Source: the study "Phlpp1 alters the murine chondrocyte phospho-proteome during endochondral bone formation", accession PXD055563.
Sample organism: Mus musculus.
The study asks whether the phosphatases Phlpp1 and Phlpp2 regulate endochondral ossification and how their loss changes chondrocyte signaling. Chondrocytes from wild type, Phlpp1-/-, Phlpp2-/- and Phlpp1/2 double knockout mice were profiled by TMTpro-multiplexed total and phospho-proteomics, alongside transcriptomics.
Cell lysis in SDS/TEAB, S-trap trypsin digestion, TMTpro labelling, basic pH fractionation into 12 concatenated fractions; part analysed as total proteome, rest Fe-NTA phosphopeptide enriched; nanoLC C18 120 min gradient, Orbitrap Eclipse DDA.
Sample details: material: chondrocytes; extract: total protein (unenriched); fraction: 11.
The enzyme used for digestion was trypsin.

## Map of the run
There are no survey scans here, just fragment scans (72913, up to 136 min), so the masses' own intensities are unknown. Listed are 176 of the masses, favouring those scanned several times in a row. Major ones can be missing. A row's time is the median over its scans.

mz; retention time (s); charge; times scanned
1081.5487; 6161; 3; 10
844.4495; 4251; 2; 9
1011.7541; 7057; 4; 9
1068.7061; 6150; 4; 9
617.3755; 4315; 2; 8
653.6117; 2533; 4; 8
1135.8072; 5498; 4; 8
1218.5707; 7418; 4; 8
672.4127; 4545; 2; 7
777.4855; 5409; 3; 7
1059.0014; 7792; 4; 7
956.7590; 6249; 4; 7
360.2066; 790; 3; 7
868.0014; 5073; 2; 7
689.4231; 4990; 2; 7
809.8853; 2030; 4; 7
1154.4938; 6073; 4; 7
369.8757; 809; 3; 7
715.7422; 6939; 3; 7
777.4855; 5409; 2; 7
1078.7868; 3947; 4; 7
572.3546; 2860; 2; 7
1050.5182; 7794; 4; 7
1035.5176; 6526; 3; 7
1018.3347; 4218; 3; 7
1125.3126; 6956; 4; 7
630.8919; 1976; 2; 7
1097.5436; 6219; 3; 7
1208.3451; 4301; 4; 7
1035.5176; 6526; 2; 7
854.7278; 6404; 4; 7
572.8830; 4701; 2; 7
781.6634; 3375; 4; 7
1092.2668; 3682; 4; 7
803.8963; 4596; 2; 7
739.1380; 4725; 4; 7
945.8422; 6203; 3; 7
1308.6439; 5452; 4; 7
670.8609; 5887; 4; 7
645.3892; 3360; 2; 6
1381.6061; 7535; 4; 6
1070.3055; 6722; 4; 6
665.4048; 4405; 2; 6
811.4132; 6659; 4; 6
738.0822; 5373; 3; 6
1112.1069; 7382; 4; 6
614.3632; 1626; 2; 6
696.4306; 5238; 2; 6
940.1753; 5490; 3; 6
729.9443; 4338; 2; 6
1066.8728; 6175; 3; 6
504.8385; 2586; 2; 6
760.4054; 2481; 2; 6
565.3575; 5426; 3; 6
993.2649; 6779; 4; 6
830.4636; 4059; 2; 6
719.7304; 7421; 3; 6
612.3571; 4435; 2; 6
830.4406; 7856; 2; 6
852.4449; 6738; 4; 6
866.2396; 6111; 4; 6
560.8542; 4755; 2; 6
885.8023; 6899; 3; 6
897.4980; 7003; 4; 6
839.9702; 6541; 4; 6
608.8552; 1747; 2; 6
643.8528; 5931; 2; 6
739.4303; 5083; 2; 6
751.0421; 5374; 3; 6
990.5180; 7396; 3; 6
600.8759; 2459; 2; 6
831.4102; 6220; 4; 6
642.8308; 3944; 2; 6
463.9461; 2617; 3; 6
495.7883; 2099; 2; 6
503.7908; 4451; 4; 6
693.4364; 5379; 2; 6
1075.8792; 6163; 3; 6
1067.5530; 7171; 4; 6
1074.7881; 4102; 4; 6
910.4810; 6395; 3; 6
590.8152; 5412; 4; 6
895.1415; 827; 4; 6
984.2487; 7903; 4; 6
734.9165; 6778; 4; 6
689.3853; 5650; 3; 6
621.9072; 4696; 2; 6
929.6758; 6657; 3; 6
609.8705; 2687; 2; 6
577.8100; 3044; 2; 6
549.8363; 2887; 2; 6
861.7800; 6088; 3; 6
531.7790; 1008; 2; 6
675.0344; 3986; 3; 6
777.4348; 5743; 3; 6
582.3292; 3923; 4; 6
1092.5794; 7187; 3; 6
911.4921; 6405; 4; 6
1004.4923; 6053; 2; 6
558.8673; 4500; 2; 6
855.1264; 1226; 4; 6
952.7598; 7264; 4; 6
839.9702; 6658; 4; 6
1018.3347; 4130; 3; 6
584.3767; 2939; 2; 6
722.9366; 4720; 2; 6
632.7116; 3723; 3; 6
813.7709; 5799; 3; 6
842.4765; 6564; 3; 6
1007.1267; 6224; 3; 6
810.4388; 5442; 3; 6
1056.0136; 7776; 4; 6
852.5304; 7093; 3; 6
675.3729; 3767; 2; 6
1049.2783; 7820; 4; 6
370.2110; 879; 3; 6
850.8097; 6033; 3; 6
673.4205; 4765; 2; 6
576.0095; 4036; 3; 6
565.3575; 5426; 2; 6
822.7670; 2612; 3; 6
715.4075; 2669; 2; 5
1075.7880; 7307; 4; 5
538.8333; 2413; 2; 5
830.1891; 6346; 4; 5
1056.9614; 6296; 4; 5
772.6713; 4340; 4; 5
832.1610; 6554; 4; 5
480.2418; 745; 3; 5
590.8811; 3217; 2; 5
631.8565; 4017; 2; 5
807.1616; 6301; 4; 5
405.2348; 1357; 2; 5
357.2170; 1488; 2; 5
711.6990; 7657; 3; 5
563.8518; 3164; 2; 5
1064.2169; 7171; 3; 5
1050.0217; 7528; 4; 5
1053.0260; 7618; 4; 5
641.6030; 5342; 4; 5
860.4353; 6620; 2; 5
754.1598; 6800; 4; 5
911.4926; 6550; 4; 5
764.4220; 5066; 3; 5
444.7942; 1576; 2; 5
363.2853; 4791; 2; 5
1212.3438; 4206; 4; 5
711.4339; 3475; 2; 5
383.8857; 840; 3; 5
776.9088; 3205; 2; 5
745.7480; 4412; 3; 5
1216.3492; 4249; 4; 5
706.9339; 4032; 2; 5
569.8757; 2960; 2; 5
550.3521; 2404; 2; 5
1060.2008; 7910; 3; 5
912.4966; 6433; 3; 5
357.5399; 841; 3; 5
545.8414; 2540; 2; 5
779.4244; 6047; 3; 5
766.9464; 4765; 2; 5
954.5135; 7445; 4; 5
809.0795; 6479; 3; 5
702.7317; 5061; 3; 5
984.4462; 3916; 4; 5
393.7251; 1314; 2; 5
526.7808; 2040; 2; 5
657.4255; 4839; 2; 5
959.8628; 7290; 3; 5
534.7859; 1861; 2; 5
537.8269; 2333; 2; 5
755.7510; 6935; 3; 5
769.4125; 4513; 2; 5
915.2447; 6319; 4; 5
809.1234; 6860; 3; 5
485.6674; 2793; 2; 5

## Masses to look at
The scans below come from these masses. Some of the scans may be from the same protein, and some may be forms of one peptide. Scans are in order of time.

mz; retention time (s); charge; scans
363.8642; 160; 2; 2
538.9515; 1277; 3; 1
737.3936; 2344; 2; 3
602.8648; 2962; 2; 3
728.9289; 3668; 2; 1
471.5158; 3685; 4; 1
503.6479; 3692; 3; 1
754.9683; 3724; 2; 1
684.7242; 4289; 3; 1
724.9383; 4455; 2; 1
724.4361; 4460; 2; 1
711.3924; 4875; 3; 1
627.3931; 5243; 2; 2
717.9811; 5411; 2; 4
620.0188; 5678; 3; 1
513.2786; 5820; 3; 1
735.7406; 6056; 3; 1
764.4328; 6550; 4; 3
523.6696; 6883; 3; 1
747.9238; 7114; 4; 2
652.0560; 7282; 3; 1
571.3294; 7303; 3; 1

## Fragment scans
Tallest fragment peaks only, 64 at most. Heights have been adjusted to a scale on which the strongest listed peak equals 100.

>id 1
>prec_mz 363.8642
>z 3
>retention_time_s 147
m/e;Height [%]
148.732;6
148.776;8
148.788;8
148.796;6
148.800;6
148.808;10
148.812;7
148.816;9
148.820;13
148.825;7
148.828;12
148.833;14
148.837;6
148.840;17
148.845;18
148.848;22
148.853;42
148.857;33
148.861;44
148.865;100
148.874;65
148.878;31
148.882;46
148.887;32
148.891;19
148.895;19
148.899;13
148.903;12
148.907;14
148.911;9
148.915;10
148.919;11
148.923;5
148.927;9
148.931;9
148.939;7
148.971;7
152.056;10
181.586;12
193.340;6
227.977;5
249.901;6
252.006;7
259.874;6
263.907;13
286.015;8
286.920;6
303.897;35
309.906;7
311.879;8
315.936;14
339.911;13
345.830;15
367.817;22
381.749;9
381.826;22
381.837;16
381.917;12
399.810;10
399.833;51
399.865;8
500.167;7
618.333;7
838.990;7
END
Fragment matches: nothing assigned
Best candidate: unidentified

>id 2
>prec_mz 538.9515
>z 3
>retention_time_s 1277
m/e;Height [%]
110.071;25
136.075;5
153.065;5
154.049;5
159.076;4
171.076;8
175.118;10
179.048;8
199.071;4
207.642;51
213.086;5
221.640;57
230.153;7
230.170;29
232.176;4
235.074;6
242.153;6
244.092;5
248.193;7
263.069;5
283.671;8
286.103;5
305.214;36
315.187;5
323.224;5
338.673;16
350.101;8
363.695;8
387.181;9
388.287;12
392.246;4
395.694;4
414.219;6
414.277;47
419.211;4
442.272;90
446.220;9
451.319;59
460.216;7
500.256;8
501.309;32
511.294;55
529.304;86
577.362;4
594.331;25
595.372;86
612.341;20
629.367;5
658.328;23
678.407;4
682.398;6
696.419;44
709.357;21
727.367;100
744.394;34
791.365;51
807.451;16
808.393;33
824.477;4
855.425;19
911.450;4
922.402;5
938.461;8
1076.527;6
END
Fragment matches: 451.319 is y1 +K[TMTpro], 595.372 is y3 +GS, 696.419 is y4 +T, 824.477 is y5 +Q, 442.272 is b1 +[TMTpro]-H, 221.640 is b1^2+, 529.304 is b2 +S, 338.673 is b3^2+ +M[Oxidation], 791.365 is b4 +D, 460.216 is b5^2+ +Q, 577.362 is y3-18, 678.407 is y4-18, 807.451 is y5-17, 511.294 is b2-18, 612.341 is b3-64, 658.328 is b3-18, 727.367 is b4-64, 387.181 is b4-18^2+, 855.425 is b5-64, 414.277 is a1, 501.309 is a2, 159.076 is int TG, 235.074 is int SM[Oxidation], 244.092 is int DQ, 263.069 is int M[Oxidation]D, 350.101 is int SM[Oxidation]D, 110.071 is immonium H, 305.214 is tag ion
Best candidate: [TMTpro]-HSM[Oxidation]DQTGSK[TMTpro] [99%]
Protein: Cytoskeleton-associated protein 5 (Ckap5, A2AGT5)

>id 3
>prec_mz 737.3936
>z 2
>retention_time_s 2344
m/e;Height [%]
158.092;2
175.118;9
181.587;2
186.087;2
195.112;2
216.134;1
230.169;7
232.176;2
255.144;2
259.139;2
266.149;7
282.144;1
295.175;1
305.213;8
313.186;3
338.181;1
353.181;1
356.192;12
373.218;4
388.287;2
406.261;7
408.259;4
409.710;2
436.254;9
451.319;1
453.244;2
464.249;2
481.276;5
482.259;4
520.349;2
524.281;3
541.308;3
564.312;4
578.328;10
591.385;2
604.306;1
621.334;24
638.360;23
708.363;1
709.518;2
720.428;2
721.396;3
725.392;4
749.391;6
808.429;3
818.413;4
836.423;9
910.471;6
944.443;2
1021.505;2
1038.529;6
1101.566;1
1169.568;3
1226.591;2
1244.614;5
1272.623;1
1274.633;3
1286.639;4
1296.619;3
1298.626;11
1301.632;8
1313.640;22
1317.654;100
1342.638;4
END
Fragment matches: 175.118 is y1 +R, 373.218 is y3 +PT, 541.308 is y5 +PA, 638.360 is y6 +P, 725.392 is y7 +S, 910.471 is y9 +GQ, 1038.529 is y10 +Q, 436.254 is b1 +[TMTpro]-M, 564.312 is b2 +Q, 621.334 is b3 +G, 749.391 is b4 +Q, 836.423 is b5 +S, 1101.566 is b8 +PPA, 158.092 is y1-17, 259.139 is y2-17, 356.192 is y3-17, 524.281 is y5-17, 708.363 is y7-17, 1021.505 is y10-17, 604.306 is b3-17, 818.413 is b5-18, 408.259 is a1, 721.396 is a4, 808.429 is a5, 266.149 is int PPA, 282.144 is int SPP, 353.181 is int SPPA, 464.249 is int PPAPT, 305.213 is tag ion
Best candidate: [TMTpro]-MQGQSPPAPTR [99%]
Protein: Cytoskeleton-associated protein 5 (Ckap5, A2AGT5)

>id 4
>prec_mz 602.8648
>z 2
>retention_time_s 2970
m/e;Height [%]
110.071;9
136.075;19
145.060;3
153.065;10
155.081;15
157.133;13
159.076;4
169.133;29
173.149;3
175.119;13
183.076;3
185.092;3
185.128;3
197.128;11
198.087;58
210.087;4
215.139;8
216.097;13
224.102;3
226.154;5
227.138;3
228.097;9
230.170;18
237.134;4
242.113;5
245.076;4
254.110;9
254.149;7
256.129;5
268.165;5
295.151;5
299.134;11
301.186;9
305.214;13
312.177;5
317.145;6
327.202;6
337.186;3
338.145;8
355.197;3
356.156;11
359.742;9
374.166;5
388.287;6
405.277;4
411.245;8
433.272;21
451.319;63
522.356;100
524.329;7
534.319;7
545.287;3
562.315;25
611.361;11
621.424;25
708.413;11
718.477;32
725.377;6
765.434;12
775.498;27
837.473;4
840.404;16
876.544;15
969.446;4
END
Fragment matches: 451.319 is y1 +K[TMTpro], 522.356 is y2 +A, 621.424 is y3 +V, 718.477 is y4 +P, 775.498 is y5 +G, 876.544 is y6 +T, 145.060 is b2 +GS, 216.097 is b3 +A, 198.087 is b3-18, 155.081 is int GP, 157.133 is int AI-28, 159.076 is int SA, 169.133 is int PV-28, 185.128 is int AI, 197.128 is int PV, 215.139 is int IT, 254.149 is int GPV, 256.129 is int TGP, 268.165 is int PVA, 355.197 is int TGPV, 305.214 is tag ion
Best candidate: GSAITGPVAK[TMTpro] [99%]
Protein: Large ribosomal subunit protein uL14 (Rpl23, P62830)

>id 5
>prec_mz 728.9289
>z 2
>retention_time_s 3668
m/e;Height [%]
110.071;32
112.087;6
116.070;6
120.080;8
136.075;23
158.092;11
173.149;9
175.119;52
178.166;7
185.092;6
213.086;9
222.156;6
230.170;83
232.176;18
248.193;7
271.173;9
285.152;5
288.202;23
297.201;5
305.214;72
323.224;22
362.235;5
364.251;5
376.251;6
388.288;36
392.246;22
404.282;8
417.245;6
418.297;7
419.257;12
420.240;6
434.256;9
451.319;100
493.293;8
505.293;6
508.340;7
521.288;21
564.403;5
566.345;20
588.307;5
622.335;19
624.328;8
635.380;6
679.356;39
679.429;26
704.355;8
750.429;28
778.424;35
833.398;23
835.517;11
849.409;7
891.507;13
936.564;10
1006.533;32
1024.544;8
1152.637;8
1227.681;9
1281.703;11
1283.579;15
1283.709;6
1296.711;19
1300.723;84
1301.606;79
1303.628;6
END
Fragment matches: 451.319 is y1 +K[TMTpro], 566.345 is y2 +D, 679.429 is y3 +L, 835.517 is y5 +GV, 936.564 is y6 +T, 392.246 is b1 +[TMTpro]-S, 521.288 is b2 +E, 622.335 is b3 +T, 679.356 is b4 +G, 778.424 is b5 +V, 891.507 is b6 +L, 1006.533 is b7 +D, 364.251 is a1, 493.293 is a2, 750.429 is a5, 305.214 is tag ion
Best candidate: [TMTpro]-SETGVLDK[TMTpro] [99%]
Protein: Volume-regulated anion channel subunit LRRC8A (Lrrc8a, Q80WG5)

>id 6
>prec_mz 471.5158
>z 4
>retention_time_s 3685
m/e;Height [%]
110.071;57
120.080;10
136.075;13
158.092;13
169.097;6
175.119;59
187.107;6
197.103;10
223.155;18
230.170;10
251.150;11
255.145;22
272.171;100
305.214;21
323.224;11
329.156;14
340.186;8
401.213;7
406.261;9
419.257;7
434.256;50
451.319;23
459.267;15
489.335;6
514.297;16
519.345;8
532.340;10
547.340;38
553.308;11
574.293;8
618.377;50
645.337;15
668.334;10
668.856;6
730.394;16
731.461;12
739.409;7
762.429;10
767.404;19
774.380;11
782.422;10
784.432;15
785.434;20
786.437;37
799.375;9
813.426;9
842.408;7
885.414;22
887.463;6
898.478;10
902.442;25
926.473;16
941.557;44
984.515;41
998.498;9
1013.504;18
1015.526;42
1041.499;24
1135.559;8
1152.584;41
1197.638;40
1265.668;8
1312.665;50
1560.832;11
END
Fragment matches: 175.119 is y1 +R, 459.267 is y4 +NAV, 574.293 is y5 +D, 730.394 is y6 +R, 902.442 is y8 +GD, 1015.526 is y9 +I, 1152.584 is y10 +H, 1265.668 is y11 +I, 668.856 is y12^2+ +A, 434.256 is b1 +[TMTpro]-E, 547.340 is b2 +I, 618.377 is b3 +A, 731.461 is b4 +I, 158.092 is y1-17, 885.414 is y8-17, 998.498 is y9-17, 1135.559 is y10-17, 406.261 is a1, 519.345 is a2, 329.156 is int GDR, 110.071 is immonium H, 305.214 is tag ion
Best candidate: [TMTpro]-EIAIHIGDRDNAVR [99%]
Protein: Cytoskeleton-associated protein 5 (Ckap5, A2AGT5)

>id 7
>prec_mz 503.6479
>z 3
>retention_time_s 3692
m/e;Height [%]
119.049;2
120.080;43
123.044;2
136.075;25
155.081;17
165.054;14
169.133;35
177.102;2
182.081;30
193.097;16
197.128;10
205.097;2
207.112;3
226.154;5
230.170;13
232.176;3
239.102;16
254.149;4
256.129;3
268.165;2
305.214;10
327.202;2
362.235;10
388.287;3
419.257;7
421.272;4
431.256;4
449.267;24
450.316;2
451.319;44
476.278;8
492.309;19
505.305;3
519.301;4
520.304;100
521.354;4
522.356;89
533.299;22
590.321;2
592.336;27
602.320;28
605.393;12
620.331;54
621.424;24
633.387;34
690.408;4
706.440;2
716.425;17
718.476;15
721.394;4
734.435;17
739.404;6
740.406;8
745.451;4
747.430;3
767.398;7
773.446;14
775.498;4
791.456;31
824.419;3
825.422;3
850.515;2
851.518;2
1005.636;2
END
Compared with scan 4, the neutral mass is about 304.21 Da heavier. Recurring here: scan 4's y1, y2, y3, y4 and y5. Shifted by that mass: scan 4's b2 to 449.267, b3 to 520.304.
Fragment matches: 451.319 is y1 +K[TMTpro], 522.356 is y2 +A, 621.424 is y3 +V, 718.476 is y4 +P, 775.498 is y5 +G, 362.235 is b1 +[TMTpro]-G, 449.267 is b2 +S, 520.304 is b3 +A, 633.387 is b4 +I, 734.435 is b5 +T, 791.456 is b6 +G, 431.256 is b2-18, 716.425 is b5-18, 773.446 is b6-18, 421.272 is a2, 492.309 is a3, 605.393 is a4, 706.440 is a5, 155.081 is int GP, 169.133 is int PV-28, 197.128 is int PV, 254.149 is int GPV, 256.129 is int TGP, 268.165 is int PVA, 305.214 is tag ion
Best candidate: [TMTpro]-GSAITGPVAK[TMTpro] [99%]
Protein: Large ribosomal subunit protein uL14 (Rpl23, P62830)

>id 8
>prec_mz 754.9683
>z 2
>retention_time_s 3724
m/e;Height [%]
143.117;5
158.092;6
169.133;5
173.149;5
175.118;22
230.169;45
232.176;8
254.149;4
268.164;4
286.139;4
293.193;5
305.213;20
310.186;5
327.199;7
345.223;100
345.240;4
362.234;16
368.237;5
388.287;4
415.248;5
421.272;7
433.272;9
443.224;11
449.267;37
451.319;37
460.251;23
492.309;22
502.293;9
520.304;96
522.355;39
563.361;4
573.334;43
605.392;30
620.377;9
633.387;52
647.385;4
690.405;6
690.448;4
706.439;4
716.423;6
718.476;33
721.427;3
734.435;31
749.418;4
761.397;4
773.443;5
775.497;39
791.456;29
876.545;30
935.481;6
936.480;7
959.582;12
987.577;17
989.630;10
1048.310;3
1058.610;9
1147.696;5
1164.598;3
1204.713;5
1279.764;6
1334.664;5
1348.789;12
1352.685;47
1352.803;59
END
Same neutral mass as scan 7, in a different charge state. Shared peaks include scan 7's b3, b4, b5, b6, y1, y2, y4 and y5.
Fragment matches: 451.319 is y1 +K[TMTpro], 522.355 is y2 +A, 718.476 is y4 +PV, 775.497 is y5 +G, 876.545 is y6 +T, 989.630 is y7 +I, 1147.696 is y9 +SA, 362.234 is b1 +[TMTpro]-G, 449.267 is b2 +S, 520.304 is b3 +A, 633.387 is b4 +I, 734.435 is b5 +T, 791.456 is b6 +G, 987.577 is b8 +PV, 1058.610 is b9 +A, 502.293 is b3-18, 716.423 is b5-18, 773.443 is b6-18, 421.272 is a2, 492.309 is a3, 605.392 is a4, 706.439 is a5, 959.582 is a8, 254.149 is int GPV, 268.164 is int PVA, 305.213 is tag ion
Best candidate: [TMTpro]-GSAITGPVAK[TMTpro] [99%]
Protein: Large ribosomal subunit protein uL14 (Rpl23, P62830)

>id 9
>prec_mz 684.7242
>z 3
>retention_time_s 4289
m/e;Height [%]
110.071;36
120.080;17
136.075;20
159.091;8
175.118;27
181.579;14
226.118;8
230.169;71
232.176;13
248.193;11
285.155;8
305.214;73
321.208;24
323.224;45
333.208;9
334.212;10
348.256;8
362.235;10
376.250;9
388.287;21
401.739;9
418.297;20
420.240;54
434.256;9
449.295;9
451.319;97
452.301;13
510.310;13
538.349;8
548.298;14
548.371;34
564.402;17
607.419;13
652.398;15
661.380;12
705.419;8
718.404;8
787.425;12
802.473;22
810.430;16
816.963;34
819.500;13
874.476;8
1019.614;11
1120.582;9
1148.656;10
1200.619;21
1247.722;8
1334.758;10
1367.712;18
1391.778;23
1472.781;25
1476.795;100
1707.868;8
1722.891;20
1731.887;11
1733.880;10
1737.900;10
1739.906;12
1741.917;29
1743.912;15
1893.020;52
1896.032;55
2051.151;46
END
Fragment matches: 451.319 is y1 +K[TMTpro], 607.419 is y2 +R, 819.500 is y4 +PD, 1019.614 is y6 +SL, 510.310 is y6^2+, 1148.656 is y7 +E, 1247.722 is y8 +V, 1334.758 is y9 +S, 1391.778 is y10 +G, 816.963 is y13^2+ +GAL, 420.240 is b1 +[TMTpro]-N[Deamidated], 548.298 is b3 +GA, 661.380 is b4 +L, 718.404 is b5 +G, 1120.582 is b9, 705.419 is y3-17, 802.473 is y4-17, 401.739 is y4-17^2+, 787.425 is b6-18, 305.214 is tag ion
Best candidate: [TMTpro]-N[Deamidated]GALGSVESLPDRK[TMTpro] [99%]
Protein: Selenocysteine lyase (Scly, Q9JLI6)

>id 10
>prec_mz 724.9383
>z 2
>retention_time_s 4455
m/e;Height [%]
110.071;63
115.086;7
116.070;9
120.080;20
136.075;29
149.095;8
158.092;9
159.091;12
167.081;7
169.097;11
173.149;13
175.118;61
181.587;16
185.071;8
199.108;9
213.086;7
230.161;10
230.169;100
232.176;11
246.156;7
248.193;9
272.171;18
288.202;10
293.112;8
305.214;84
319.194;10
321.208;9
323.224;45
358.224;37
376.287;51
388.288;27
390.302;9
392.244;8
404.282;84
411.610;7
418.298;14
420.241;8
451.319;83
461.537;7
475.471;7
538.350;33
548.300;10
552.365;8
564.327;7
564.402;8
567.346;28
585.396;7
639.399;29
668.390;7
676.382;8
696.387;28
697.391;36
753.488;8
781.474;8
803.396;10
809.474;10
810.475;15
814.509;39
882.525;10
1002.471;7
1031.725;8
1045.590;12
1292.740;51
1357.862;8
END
Fragment matches: 451.319 is y1 +K[TMTpro], 538.350 is y2 +S, 639.399 is y3 +T, 404.282 is b1 +[TMTpro]-V, 567.346 is b2 +Y, 696.387 is b3 +E, 809.474 is b4 +L, 376.287 is a1, 668.390 is a3, 781.474 is a4, 136.075 is immonium Y, 305.214 is tag ion, 697.391 is b3 13C, 810.475 is b4 13C
Best candidate: [TMTpro]-VYELTSK[TMTpro] as its M+1 isotope [98%]
Protein: Microprocessor complex subunit DGCR8 (Dgcr8, Q9EQM6)

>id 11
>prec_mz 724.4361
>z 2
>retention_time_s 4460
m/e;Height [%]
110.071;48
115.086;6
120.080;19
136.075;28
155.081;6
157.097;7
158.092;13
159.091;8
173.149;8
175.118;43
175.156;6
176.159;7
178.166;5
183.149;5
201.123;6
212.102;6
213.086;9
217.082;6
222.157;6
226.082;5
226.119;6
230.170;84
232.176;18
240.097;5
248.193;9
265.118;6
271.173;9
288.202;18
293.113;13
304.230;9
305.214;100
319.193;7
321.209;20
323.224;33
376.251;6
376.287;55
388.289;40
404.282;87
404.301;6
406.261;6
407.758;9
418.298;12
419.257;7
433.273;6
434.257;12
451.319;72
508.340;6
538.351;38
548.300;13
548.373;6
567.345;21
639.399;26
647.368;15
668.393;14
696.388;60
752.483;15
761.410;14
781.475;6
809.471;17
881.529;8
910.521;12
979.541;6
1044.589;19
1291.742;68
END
Fragment matches: 451.319 is y1 +K[TMTpro], 538.351 is y2 +S, 639.399 is y3 +T, 752.483 is y4 +L, 881.529 is y5 +E, 1044.589 is y6 +Y, 404.282 is b1 +[TMTpro]-V, 567.345 is b2 +Y, 696.388 is b3 +E, 809.471 is b4 +L, 910.521 is b5 +T, 979.541 is b6-18, 376.287 is a1, 668.393 is a3, 781.475 is a4, 136.075 is immonium Y, 305.214 is tag ion
Best candidate: [TMTpro]-VYELTSK[TMTpro] [99%]
Protein: Microprocessor complex subunit DGCR8 (Dgcr8, Q9EQM6)

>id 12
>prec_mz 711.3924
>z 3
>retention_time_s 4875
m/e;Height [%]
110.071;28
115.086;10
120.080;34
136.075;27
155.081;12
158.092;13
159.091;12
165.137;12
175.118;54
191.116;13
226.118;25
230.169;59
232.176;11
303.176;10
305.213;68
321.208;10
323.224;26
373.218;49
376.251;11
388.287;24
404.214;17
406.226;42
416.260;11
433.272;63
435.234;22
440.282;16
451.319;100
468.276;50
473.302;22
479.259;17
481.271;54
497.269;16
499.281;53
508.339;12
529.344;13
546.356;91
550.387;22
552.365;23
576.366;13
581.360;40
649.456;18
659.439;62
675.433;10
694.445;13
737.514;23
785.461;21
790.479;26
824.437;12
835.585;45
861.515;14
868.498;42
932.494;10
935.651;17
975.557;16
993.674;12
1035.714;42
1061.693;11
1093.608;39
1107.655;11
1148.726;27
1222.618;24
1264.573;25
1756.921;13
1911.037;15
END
Fragment matches: 175.118 is y1 +R, 303.176 is y2 +Q, 416.260 is y3 +I, 529.344 is y4 +L, 785.461 is y6 +QQ, 932.494 is y7 +M[Oxidation], 433.272 is b1 +[TMTpro]-Q, 546.356 is b2 +L, 659.439 is b3 +I, 790.479 is b4 +M, 861.515 is b5 +A, 975.557 is b6 +N, 158.092 is y1-17, 868.498 is y7-64, 1093.608 is y9-64, 305.213 is tag ion
Best candidate: [TMTpro]-QLIMANPQM[Oxidation]QQLIQR [99%]
Protein: Ubiquilin-1 (Ubqln1, Q8R317) (or a close relative)

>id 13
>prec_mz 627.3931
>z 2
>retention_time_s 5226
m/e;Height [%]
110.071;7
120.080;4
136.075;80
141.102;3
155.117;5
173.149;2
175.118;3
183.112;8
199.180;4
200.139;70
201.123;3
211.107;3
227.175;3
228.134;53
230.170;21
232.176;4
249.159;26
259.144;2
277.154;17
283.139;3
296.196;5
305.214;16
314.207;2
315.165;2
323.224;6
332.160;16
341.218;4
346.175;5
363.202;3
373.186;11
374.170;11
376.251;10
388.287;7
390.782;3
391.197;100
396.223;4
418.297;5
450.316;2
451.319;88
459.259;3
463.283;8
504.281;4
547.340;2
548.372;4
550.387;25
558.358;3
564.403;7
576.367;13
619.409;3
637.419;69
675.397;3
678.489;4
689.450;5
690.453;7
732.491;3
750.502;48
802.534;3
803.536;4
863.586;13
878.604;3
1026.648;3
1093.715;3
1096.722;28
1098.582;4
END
Fragment matches: 451.319 is y1 +K[TMTpro], 550.387 is y2 +V, 637.419 is y3 +S, 750.502 is y4 +I, 863.586 is y5 +I, 1026.648 is y6 +Y, 228.134 is b2 +NL, 391.197 is b3 +Y, 504.281 is b4 +I, 619.409 is y3-18, 732.491 is y4-18, 211.107 is b2-17, 373.186 is b3-18, 374.170 is b3-17, 200.139 is a2, 363.202 is a3, 183.112 is int IS-18, 199.180 is int II-28, 201.123 is int IS, 227.175 is int II, 249.159 is int LY-28, 277.154 is int LY, 296.196 is int IIS-18, 314.207 is int IIS, 136.075 is immonium Y, 305.214 is tag ion
Best candidate: NLYIISVK[TMTpro] [99%]
Protein: Large ribosomal subunit protein uL14 (Rpl23, P62830)

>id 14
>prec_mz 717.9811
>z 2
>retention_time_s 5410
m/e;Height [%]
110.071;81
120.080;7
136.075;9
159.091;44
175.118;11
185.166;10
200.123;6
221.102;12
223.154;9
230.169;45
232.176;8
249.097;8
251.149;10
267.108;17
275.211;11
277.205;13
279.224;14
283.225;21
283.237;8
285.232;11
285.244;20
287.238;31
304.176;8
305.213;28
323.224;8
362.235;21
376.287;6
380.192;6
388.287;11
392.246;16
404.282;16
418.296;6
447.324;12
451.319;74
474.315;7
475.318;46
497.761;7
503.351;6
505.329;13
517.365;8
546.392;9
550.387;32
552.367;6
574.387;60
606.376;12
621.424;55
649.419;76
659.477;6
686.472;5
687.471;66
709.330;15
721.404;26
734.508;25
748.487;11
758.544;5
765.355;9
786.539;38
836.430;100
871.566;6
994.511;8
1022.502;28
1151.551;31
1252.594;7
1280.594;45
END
Fragment matches: 451.319 is y1 +K[TMTpro], 552.367 is y2 +T, 649.419 is y3 +P, 748.487 is y4 +V, 362.235 is b1 +[TMTpro]-G, 475.318 is b2 +L, 574.387 is b3 +V, 687.471 is b4 +L, 786.539 is b5 +V, 447.324 is a2, 546.392 is a3, 659.477 is a4, 758.544 is a5, 305.213 is tag ion
Best candidate: [TMTpro]-GLVLVPTK[TMTpro] [99%]
Protein: Probable ATP-dependent RNA helicase DDX56 (Ddx56, Q9D0R4)

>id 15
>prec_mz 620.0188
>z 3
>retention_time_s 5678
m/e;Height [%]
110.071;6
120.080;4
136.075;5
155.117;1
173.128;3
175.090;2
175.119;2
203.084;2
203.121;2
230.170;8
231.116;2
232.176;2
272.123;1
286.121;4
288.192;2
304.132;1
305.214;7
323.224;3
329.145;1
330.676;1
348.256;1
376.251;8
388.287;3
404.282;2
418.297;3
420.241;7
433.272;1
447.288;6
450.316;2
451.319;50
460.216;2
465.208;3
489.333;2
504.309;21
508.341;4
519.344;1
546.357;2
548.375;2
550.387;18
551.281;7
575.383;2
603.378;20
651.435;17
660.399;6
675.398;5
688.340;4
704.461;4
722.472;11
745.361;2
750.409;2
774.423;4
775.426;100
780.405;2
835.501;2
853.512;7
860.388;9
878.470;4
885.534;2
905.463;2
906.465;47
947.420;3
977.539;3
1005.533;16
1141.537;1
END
Fragment matches: 451.319 is y1 +K[TMTpro], 550.387 is y2 +V, 651.435 is y3 +T, 722.472 is y4 +A, 853.512 is y5 +M, 376.251 is b1 +[TMTpro]-A, 447.288 is b2 +A, 504.309 is b3 +G, 603.378 is b4 +V, 660.399 is b5 +G, 775.426 is b6 +D, 906.465 is b7 +M, 1005.533 is b8 +V, 704.461 is y4-18, 835.501 is y5-18, 348.256 is a1, 575.383 is a4, 878.470 is a7, 977.539 is a8, 175.090 is int MA-28, 203.084 is int MA, 203.121 is int MV-28, 231.116 is int MV, 272.123 is int VGD, 286.121 is int MAT-18, 304.132 is int MAT, 329.145 is int GVGD, 305.214 is tag ion
Best candidate: [TMTpro]-AAGVGDMVMATVK[TMTpro] [99%]
Protein: Large ribosomal subunit protein uL14 (Rpl23, P62830)

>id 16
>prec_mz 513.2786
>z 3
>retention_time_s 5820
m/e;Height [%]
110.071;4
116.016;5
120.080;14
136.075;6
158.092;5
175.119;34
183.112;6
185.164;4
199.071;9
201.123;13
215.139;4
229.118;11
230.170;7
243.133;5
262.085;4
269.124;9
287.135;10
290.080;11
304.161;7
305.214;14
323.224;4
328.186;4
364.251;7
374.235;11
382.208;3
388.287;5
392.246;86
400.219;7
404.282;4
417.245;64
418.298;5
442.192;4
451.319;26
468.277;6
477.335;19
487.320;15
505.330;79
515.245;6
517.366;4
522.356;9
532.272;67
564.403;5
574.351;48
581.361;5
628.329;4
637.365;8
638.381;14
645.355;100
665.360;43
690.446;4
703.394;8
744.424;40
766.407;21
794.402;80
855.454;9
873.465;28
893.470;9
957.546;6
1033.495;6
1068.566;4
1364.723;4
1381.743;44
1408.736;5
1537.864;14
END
Fragment matches: 175.119 is y1 +R, 304.161 is y2 +E, 417.245 is y3 +L, 532.272 is y4 +D, 645.355 is y5 +L, 744.424 is y6 +V, 873.465 is y7 +E, 1033.495 is y8 +C[Carbamidomethyl], 392.246 is b1 +[TMTpro]-S, 505.330 is b2 +I, 665.360 is b3 +C[Carbamidomethyl], 794.402 is b4 +E, 893.470 is b5 +V, 158.092 is y1-17, 287.135 is y2-17, 400.219 is y3-17, 515.245 is y4-17, 628.329 is y5-17, 855.454 is y7-18, 487.320 is b2-18, 364.251 is a1, 477.335 is a2, 637.365 is a3, 766.407 is a4, 201.123 is int EV-28, 215.139 is int LE-28, 229.118 is int EV, 243.133 is int LE, 262.085 is int C[Carbamidomethyl]E-28, 290.080 is int C[Carbamidomethyl]E, 328.186 is int VLD, 305.214 is tag ion
Best candidate: [TMTpro]-SIC[Carbamidomethyl]EVLDLER [99%]
Protein: Protein DEK (Dek, Q7TNV0)

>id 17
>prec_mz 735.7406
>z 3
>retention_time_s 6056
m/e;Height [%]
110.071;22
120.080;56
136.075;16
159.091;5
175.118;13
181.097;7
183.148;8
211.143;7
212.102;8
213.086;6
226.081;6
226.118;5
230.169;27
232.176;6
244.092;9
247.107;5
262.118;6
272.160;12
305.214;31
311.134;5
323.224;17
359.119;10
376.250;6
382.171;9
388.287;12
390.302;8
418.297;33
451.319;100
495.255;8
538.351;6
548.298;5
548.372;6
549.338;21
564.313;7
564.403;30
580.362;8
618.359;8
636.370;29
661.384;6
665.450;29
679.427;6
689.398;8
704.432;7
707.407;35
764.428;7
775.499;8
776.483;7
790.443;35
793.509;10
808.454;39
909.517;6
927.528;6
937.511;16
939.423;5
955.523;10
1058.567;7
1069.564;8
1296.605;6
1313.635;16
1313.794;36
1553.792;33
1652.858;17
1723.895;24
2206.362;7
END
Fragment matches: 451.319 is y1 +K[TMTpro], 564.403 is y2 +L, 665.450 is y3 +T, 793.509 is y4 +Q, 418.297 is b1 +[TMTpro]-L, 549.338 is b2 +M, 636.370 is b3 +S, 707.407 is b4 +A, 808.454 is b5 +T, 955.523 is b6 +F, 1069.564 is b7 +N, 1313.635 is b9 +ED, 775.499 is y4-18, 776.483 is y4-17, 618.359 is b3-18, 689.398 is b4-18, 790.443 is b5-18, 937.511 is b6-18, 1296.605 is b9-17, 390.302 is a1, 927.528 is a6, 226.081 is int NE-18, 244.092 is int NE, 262.118 is int FN, 359.119 is int NED, 120.080 is immonium F, 305.214 is tag ion
Best candidate: [TMTpro]-LMSATFNEDVQTLK[TMTpro] [99%]
Protein: Probable ATP-dependent RNA helicase DDX56 (Ddx56, Q9D0R4)

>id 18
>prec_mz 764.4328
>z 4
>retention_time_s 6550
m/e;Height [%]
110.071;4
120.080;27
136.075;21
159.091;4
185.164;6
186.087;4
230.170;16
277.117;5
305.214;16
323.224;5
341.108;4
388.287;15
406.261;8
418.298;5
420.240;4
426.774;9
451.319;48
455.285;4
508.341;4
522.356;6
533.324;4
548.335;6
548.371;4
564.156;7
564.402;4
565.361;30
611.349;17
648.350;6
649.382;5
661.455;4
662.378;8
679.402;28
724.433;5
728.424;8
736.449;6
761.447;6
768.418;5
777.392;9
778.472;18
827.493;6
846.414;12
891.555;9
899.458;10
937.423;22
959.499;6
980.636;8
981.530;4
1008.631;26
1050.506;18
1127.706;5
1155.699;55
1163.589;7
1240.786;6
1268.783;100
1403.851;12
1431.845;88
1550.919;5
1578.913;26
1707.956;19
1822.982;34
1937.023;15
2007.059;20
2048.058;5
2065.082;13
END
Fragment matches: 451.319 is y1 +K[TMTpro], 565.361 is y2 +N, 679.402 is y3 +N, 778.472 is y4 +V, 891.555 is y5 +I, 426.774 is b2^2+ +[TMTpro]-K[TMTpro]D, 455.285 is b3^2+ +G, 1008.631 is b4 +V, 1155.699 is b5 +F, 1268.783 is b6 +L, 1431.845 is b7 +Y, 1578.913 is b8 +F, 1707.956 is b9 +E, 1822.982 is b10 +D, 1937.023 is b11 +N, 2065.082 is b13 +AG, 548.335 is y2-17, 662.378 is y3-17, 761.447 is y4-17, 2048.058 is b13-17, 980.636 is a4, 1127.706 is a5, 1240.786 is a6, 1403.851 is a7, 1550.919 is a8, 186.087 is int NA, 277.117 is int FE, 120.080 is immonium F, 136.075 is immonium Y, 305.214 is tag ion
Best candidate: [TMTpro]-K[TMTpro]DGVFLYFEDNAGVIVNNK[TMTpro] [99%]
Protein: Large ribosomal subunit protein uL14 (Rpl23, P62830)
Likely interfering peptide: [TMTpro]-DIDEC[Carbamidomethyl]ILFGAEIC[Carbamidomethyl]K[TMTpro] (3+, m/z 764.40): 533.324 is b2, 611.349 is y2, 648.350 is b3, 724.433 is y3, 777.392 is b4, 937.423 is b5, 981.530 is y6, 1050.506 is b6, 1163.589 is b7

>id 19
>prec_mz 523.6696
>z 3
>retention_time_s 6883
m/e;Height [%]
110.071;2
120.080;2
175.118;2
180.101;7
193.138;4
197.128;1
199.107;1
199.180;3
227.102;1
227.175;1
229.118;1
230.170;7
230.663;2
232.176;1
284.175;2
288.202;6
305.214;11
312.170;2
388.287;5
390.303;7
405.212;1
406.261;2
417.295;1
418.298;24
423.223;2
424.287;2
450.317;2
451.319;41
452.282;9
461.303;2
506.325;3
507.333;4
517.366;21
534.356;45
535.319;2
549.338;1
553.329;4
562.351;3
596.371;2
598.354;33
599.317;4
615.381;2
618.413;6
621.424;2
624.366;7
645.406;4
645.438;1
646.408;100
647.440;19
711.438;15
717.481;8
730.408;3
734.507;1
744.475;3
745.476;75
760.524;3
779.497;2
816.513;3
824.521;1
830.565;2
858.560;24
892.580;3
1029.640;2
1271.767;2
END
Fragment matches: 451.319 is y1 +K[TMTpro], 598.354 is y2 +M[Oxidation], 711.438 is y3 +L, 824.521 is y4 +L, 418.298 is b1 +[TMTpro]-I, 517.366 is b2 +V, 646.408 is b3 +E, 745.476 is b4 +V, 858.560 is b5 +L, 534.356 is y2-64, 647.440 is y3-64, 760.524 is y4-64, 390.303 is a1, 618.413 is a3, 717.481 is a4, 830.565 is a5, 199.180 is int LL-28, 227.175 is int LL, 229.118 is int VE, 305.214 is tag ion
Best candidate: [TMTpro]-IVEVLLM[Oxidation]K[TMTpro] [98%]
Protein: RNA-binding motif protein, X chromosome (Rbmx, Q9WV02)

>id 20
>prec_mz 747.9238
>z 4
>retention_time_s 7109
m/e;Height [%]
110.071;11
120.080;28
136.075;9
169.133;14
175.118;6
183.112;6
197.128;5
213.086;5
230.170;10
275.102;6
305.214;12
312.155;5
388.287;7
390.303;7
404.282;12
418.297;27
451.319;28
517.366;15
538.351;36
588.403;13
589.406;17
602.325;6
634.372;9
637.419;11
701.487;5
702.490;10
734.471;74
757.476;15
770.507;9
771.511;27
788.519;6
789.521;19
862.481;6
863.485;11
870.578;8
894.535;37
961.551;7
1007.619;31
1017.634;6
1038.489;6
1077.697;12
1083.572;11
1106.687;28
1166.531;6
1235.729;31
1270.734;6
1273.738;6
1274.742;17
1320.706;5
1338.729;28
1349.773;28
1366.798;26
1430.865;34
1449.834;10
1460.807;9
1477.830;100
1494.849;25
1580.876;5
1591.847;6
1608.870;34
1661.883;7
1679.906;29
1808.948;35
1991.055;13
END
Fragment matches: 451.319 is y1 +K[TMTpro], 538.351 is y2 +S, 637.419 is y3 +V, 734.471 is y4 +P, 418.297 is b1 +[TMTpro]-L, 757.476 is b4 +PLE, 894.535 is b5 +H, 1007.619 is b6 +L, 1106.687 is b7 +V, 1235.729 is b8 +E, 1349.773 is b9 +N, 1477.830 is b10 +Q, 1608.870 is b11 +M, 1679.906 is b12 +A, 1808.948 is b13 +E, 1460.807 is b10-17, 1591.847 is b11-17, 1661.883 is b12-18, 1991.055 is b15-18, 390.303 is a1, 1449.834 is a10, 1580.876 is a11, 169.133 is int VP-28, 197.128 is int VP, 110.071 is immonium H, 120.080 is immonium F, 305.214 is tag ion
Best candidate: [TMTpro]-LPLEHLVENQMAEVTFVPVSK[TMTpro] [99%]
Protein: Selenocysteine lyase (Scly, Q9JLI6)

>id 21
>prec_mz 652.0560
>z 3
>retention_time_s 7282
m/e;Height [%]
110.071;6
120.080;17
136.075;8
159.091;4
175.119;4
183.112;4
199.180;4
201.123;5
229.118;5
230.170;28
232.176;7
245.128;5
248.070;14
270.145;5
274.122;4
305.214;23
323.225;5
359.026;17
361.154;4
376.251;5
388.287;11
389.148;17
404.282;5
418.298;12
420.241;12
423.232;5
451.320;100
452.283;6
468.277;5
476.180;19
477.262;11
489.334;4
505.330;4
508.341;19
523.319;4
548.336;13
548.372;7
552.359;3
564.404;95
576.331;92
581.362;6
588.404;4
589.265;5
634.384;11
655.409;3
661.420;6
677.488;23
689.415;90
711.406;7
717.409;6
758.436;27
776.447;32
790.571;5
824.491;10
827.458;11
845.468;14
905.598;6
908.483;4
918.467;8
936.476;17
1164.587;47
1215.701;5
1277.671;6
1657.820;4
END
Fragment matches: 451.320 is y1 +K[TMTpro], 564.404 is y2 +L, 677.488 is y3 +I, 790.571 is y4 +L, 905.598 is y5 +D, 420.241 is b1 +[TMTpro]-D, 477.262 is b2 +G, 576.331 is b3 +V, 689.415 is b4 +I, 776.447 is b5 +S, 936.476 is b6 +C[Carbamidomethyl], 1164.587 is b8 +LD, 1277.671 is b9 +L, 758.436 is b5-18, 918.467 is b6-18, 548.336 is a3, 661.420 is a4, 908.483 is a6, 183.112 is int IS-18, 201.123 is int IS, 229.118 is int LD, 248.070 is int SC[Carbamidomethyl], 274.122 is int C[Carbamidomethyl]L, 361.154 is int ISC[Carbamidomethyl], 389.148 is int C[Carbamidomethyl]LD, 476.180 is int SC[Carbamidomethyl]LD, 305.214 is tag ion
Best candidate: [TMTpro]-DGVISC[Carbamidomethyl]LDLILK[TMTpro] [99%]
Protein: Cytoskeleton-associated protein 5 (Ckap5, A2AGT5)

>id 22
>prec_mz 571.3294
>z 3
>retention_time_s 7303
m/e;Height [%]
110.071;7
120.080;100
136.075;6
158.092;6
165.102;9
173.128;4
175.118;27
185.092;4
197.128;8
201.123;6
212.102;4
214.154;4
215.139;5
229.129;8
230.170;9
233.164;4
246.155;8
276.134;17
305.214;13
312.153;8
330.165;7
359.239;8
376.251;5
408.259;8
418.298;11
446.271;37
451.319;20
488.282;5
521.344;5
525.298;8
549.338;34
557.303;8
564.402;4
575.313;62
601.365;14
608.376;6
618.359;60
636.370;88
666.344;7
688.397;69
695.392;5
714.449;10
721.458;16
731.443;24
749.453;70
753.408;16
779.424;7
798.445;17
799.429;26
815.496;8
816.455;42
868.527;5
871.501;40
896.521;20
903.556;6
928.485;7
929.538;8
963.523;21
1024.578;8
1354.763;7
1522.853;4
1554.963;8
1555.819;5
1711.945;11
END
Fragment matches: 175.118 is y1 +R, 246.155 is y2 +A, 359.239 is y3 +L, 446.271 is y4 +S, 575.313 is y5 +E, 688.397 is y6 +I, 816.455 is y7 +Q, 963.523 is y8 +F, 549.338 is b2 +[TMTpro]-MI, 636.370 is b3 +S, 749.453 is b4 +L, 896.521 is b5 +F, 1024.578 is b6 +Q, 158.092 is y1-17, 229.129 is y2-17, 557.303 is y5-18, 798.445 is y7-18, 799.429 is y7-17, 618.359 is b3-18, 731.443 is b4-18, 408.259 is a1, 521.344 is a2, 608.376 is a3, 721.458 is a4, 868.527 is a5, 173.128 is int IS-28, 201.123 is int IS, 276.134 is int FQ, 312.153 is int IES-18, 330.165 is int IES, 120.080 is immonium F, 305.214 is tag ion
Best candidate: [TMTpro]-MISLFQIESLAR [99%]
Protein: Cytoskeleton-associated protein 5 (Ckap5, A2AGT5)

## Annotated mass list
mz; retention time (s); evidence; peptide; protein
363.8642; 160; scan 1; unlabelled; -
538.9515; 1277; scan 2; [TMTpro]-HSM[Oxidation]DQTGSK[TMTpro]; Ckap5
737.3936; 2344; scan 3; [TMTpro]-MQGQSPPAPTR; Ckap5
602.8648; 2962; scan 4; GSAITGPVAK[TMTpro]; Rpl23
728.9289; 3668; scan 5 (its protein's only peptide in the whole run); [TMTpro]-SETGVLDK[TMTpro]; Lrrc8a (rests on one peptide)
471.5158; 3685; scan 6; [TMTpro]-EIAIHIGDRDNAVR; Ckap5
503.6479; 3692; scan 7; [TMTpro]-GSAITGPVAK[TMTpro]; Rpl23
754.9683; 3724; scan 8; [TMTpro]-GSAITGPVAK[TMTpro]; Rpl23
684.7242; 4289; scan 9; [TMTpro]-N[Deamidated]GALGSVESLPDRK[TMTpro]; Scly
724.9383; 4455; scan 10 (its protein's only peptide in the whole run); [TMTpro]-VYELTSK[TMTpro] as its M+1 isotope; Dgcr8 (rests on one peptide)
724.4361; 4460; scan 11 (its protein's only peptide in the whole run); [TMTpro]-VYELTSK[TMTpro]; Dgcr8 (rests on one peptide)
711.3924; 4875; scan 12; [TMTpro]-QLIMANPQM[Oxidation]QQLIQR; Ubqln1 (or a close relative)
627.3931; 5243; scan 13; NLYIISVK[TMTpro]; Rpl23
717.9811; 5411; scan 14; [TMTpro]-GLVLVPTK[TMTpro]; Ddx56
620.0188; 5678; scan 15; [TMTpro]-AAGVGDMVMATVK[TMTpro]; Rpl23
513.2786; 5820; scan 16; [TMTpro]-SIC[Carbamidomethyl]EVLDLER; Dek
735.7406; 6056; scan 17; [TMTpro]-LMSATFNEDVQTLK[TMTpro]; Ddx56
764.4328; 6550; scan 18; [TMTpro]-K[TMTpro]DGVFLYFEDNAGVIVNNK[TMTpro]; Rpl23
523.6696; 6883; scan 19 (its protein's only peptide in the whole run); [TMTpro]-IVEVLLM[Oxidation]K[TMTpro]; Rbmx (rests on one peptide)
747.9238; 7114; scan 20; [TMTpro]-LPLEHLVENQMAEVTFVPVSK[TMTpro]; Scly
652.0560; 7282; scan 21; [TMTpro]-DGVISC[Carbamidomethyl]LDLILK[TMTpro]; Ckap5
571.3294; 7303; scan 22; [TMTpro]-MISLFQIESLAR; Ckap5

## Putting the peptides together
- Scans 2, 3, 6, 21 and 22: 5 peptides of Cytoskeleton-associated protein 5 (Ckap5, A2AGT5). These scans cover residues 812-822, 1236-1247, 1370-1383, 1621-1632 and 1800-1808 of its 2032 residues.
- Scans 4, 7, 8, 13, 15 and 18: 4 peptides of Large ribosomal subunit protein uL14 (Rpl23, P62830). These scans cover residues 36-43, 54-66, 91-109 and 114-123 of its 140 residues.
- Scans 9 and 20: 2 peptides of Selenocysteine lyase (Scly, Q9JLI6). These scans cover residues 6-19 and 138-158 of its 432 residues.
- Scans 14 and 17: 2 peptides of Probable ATP-dependent RNA helicase DDX56 (Ddx56, Q9D0R4). These scans cover residues 85-92 and 195-208 of its 546 residues.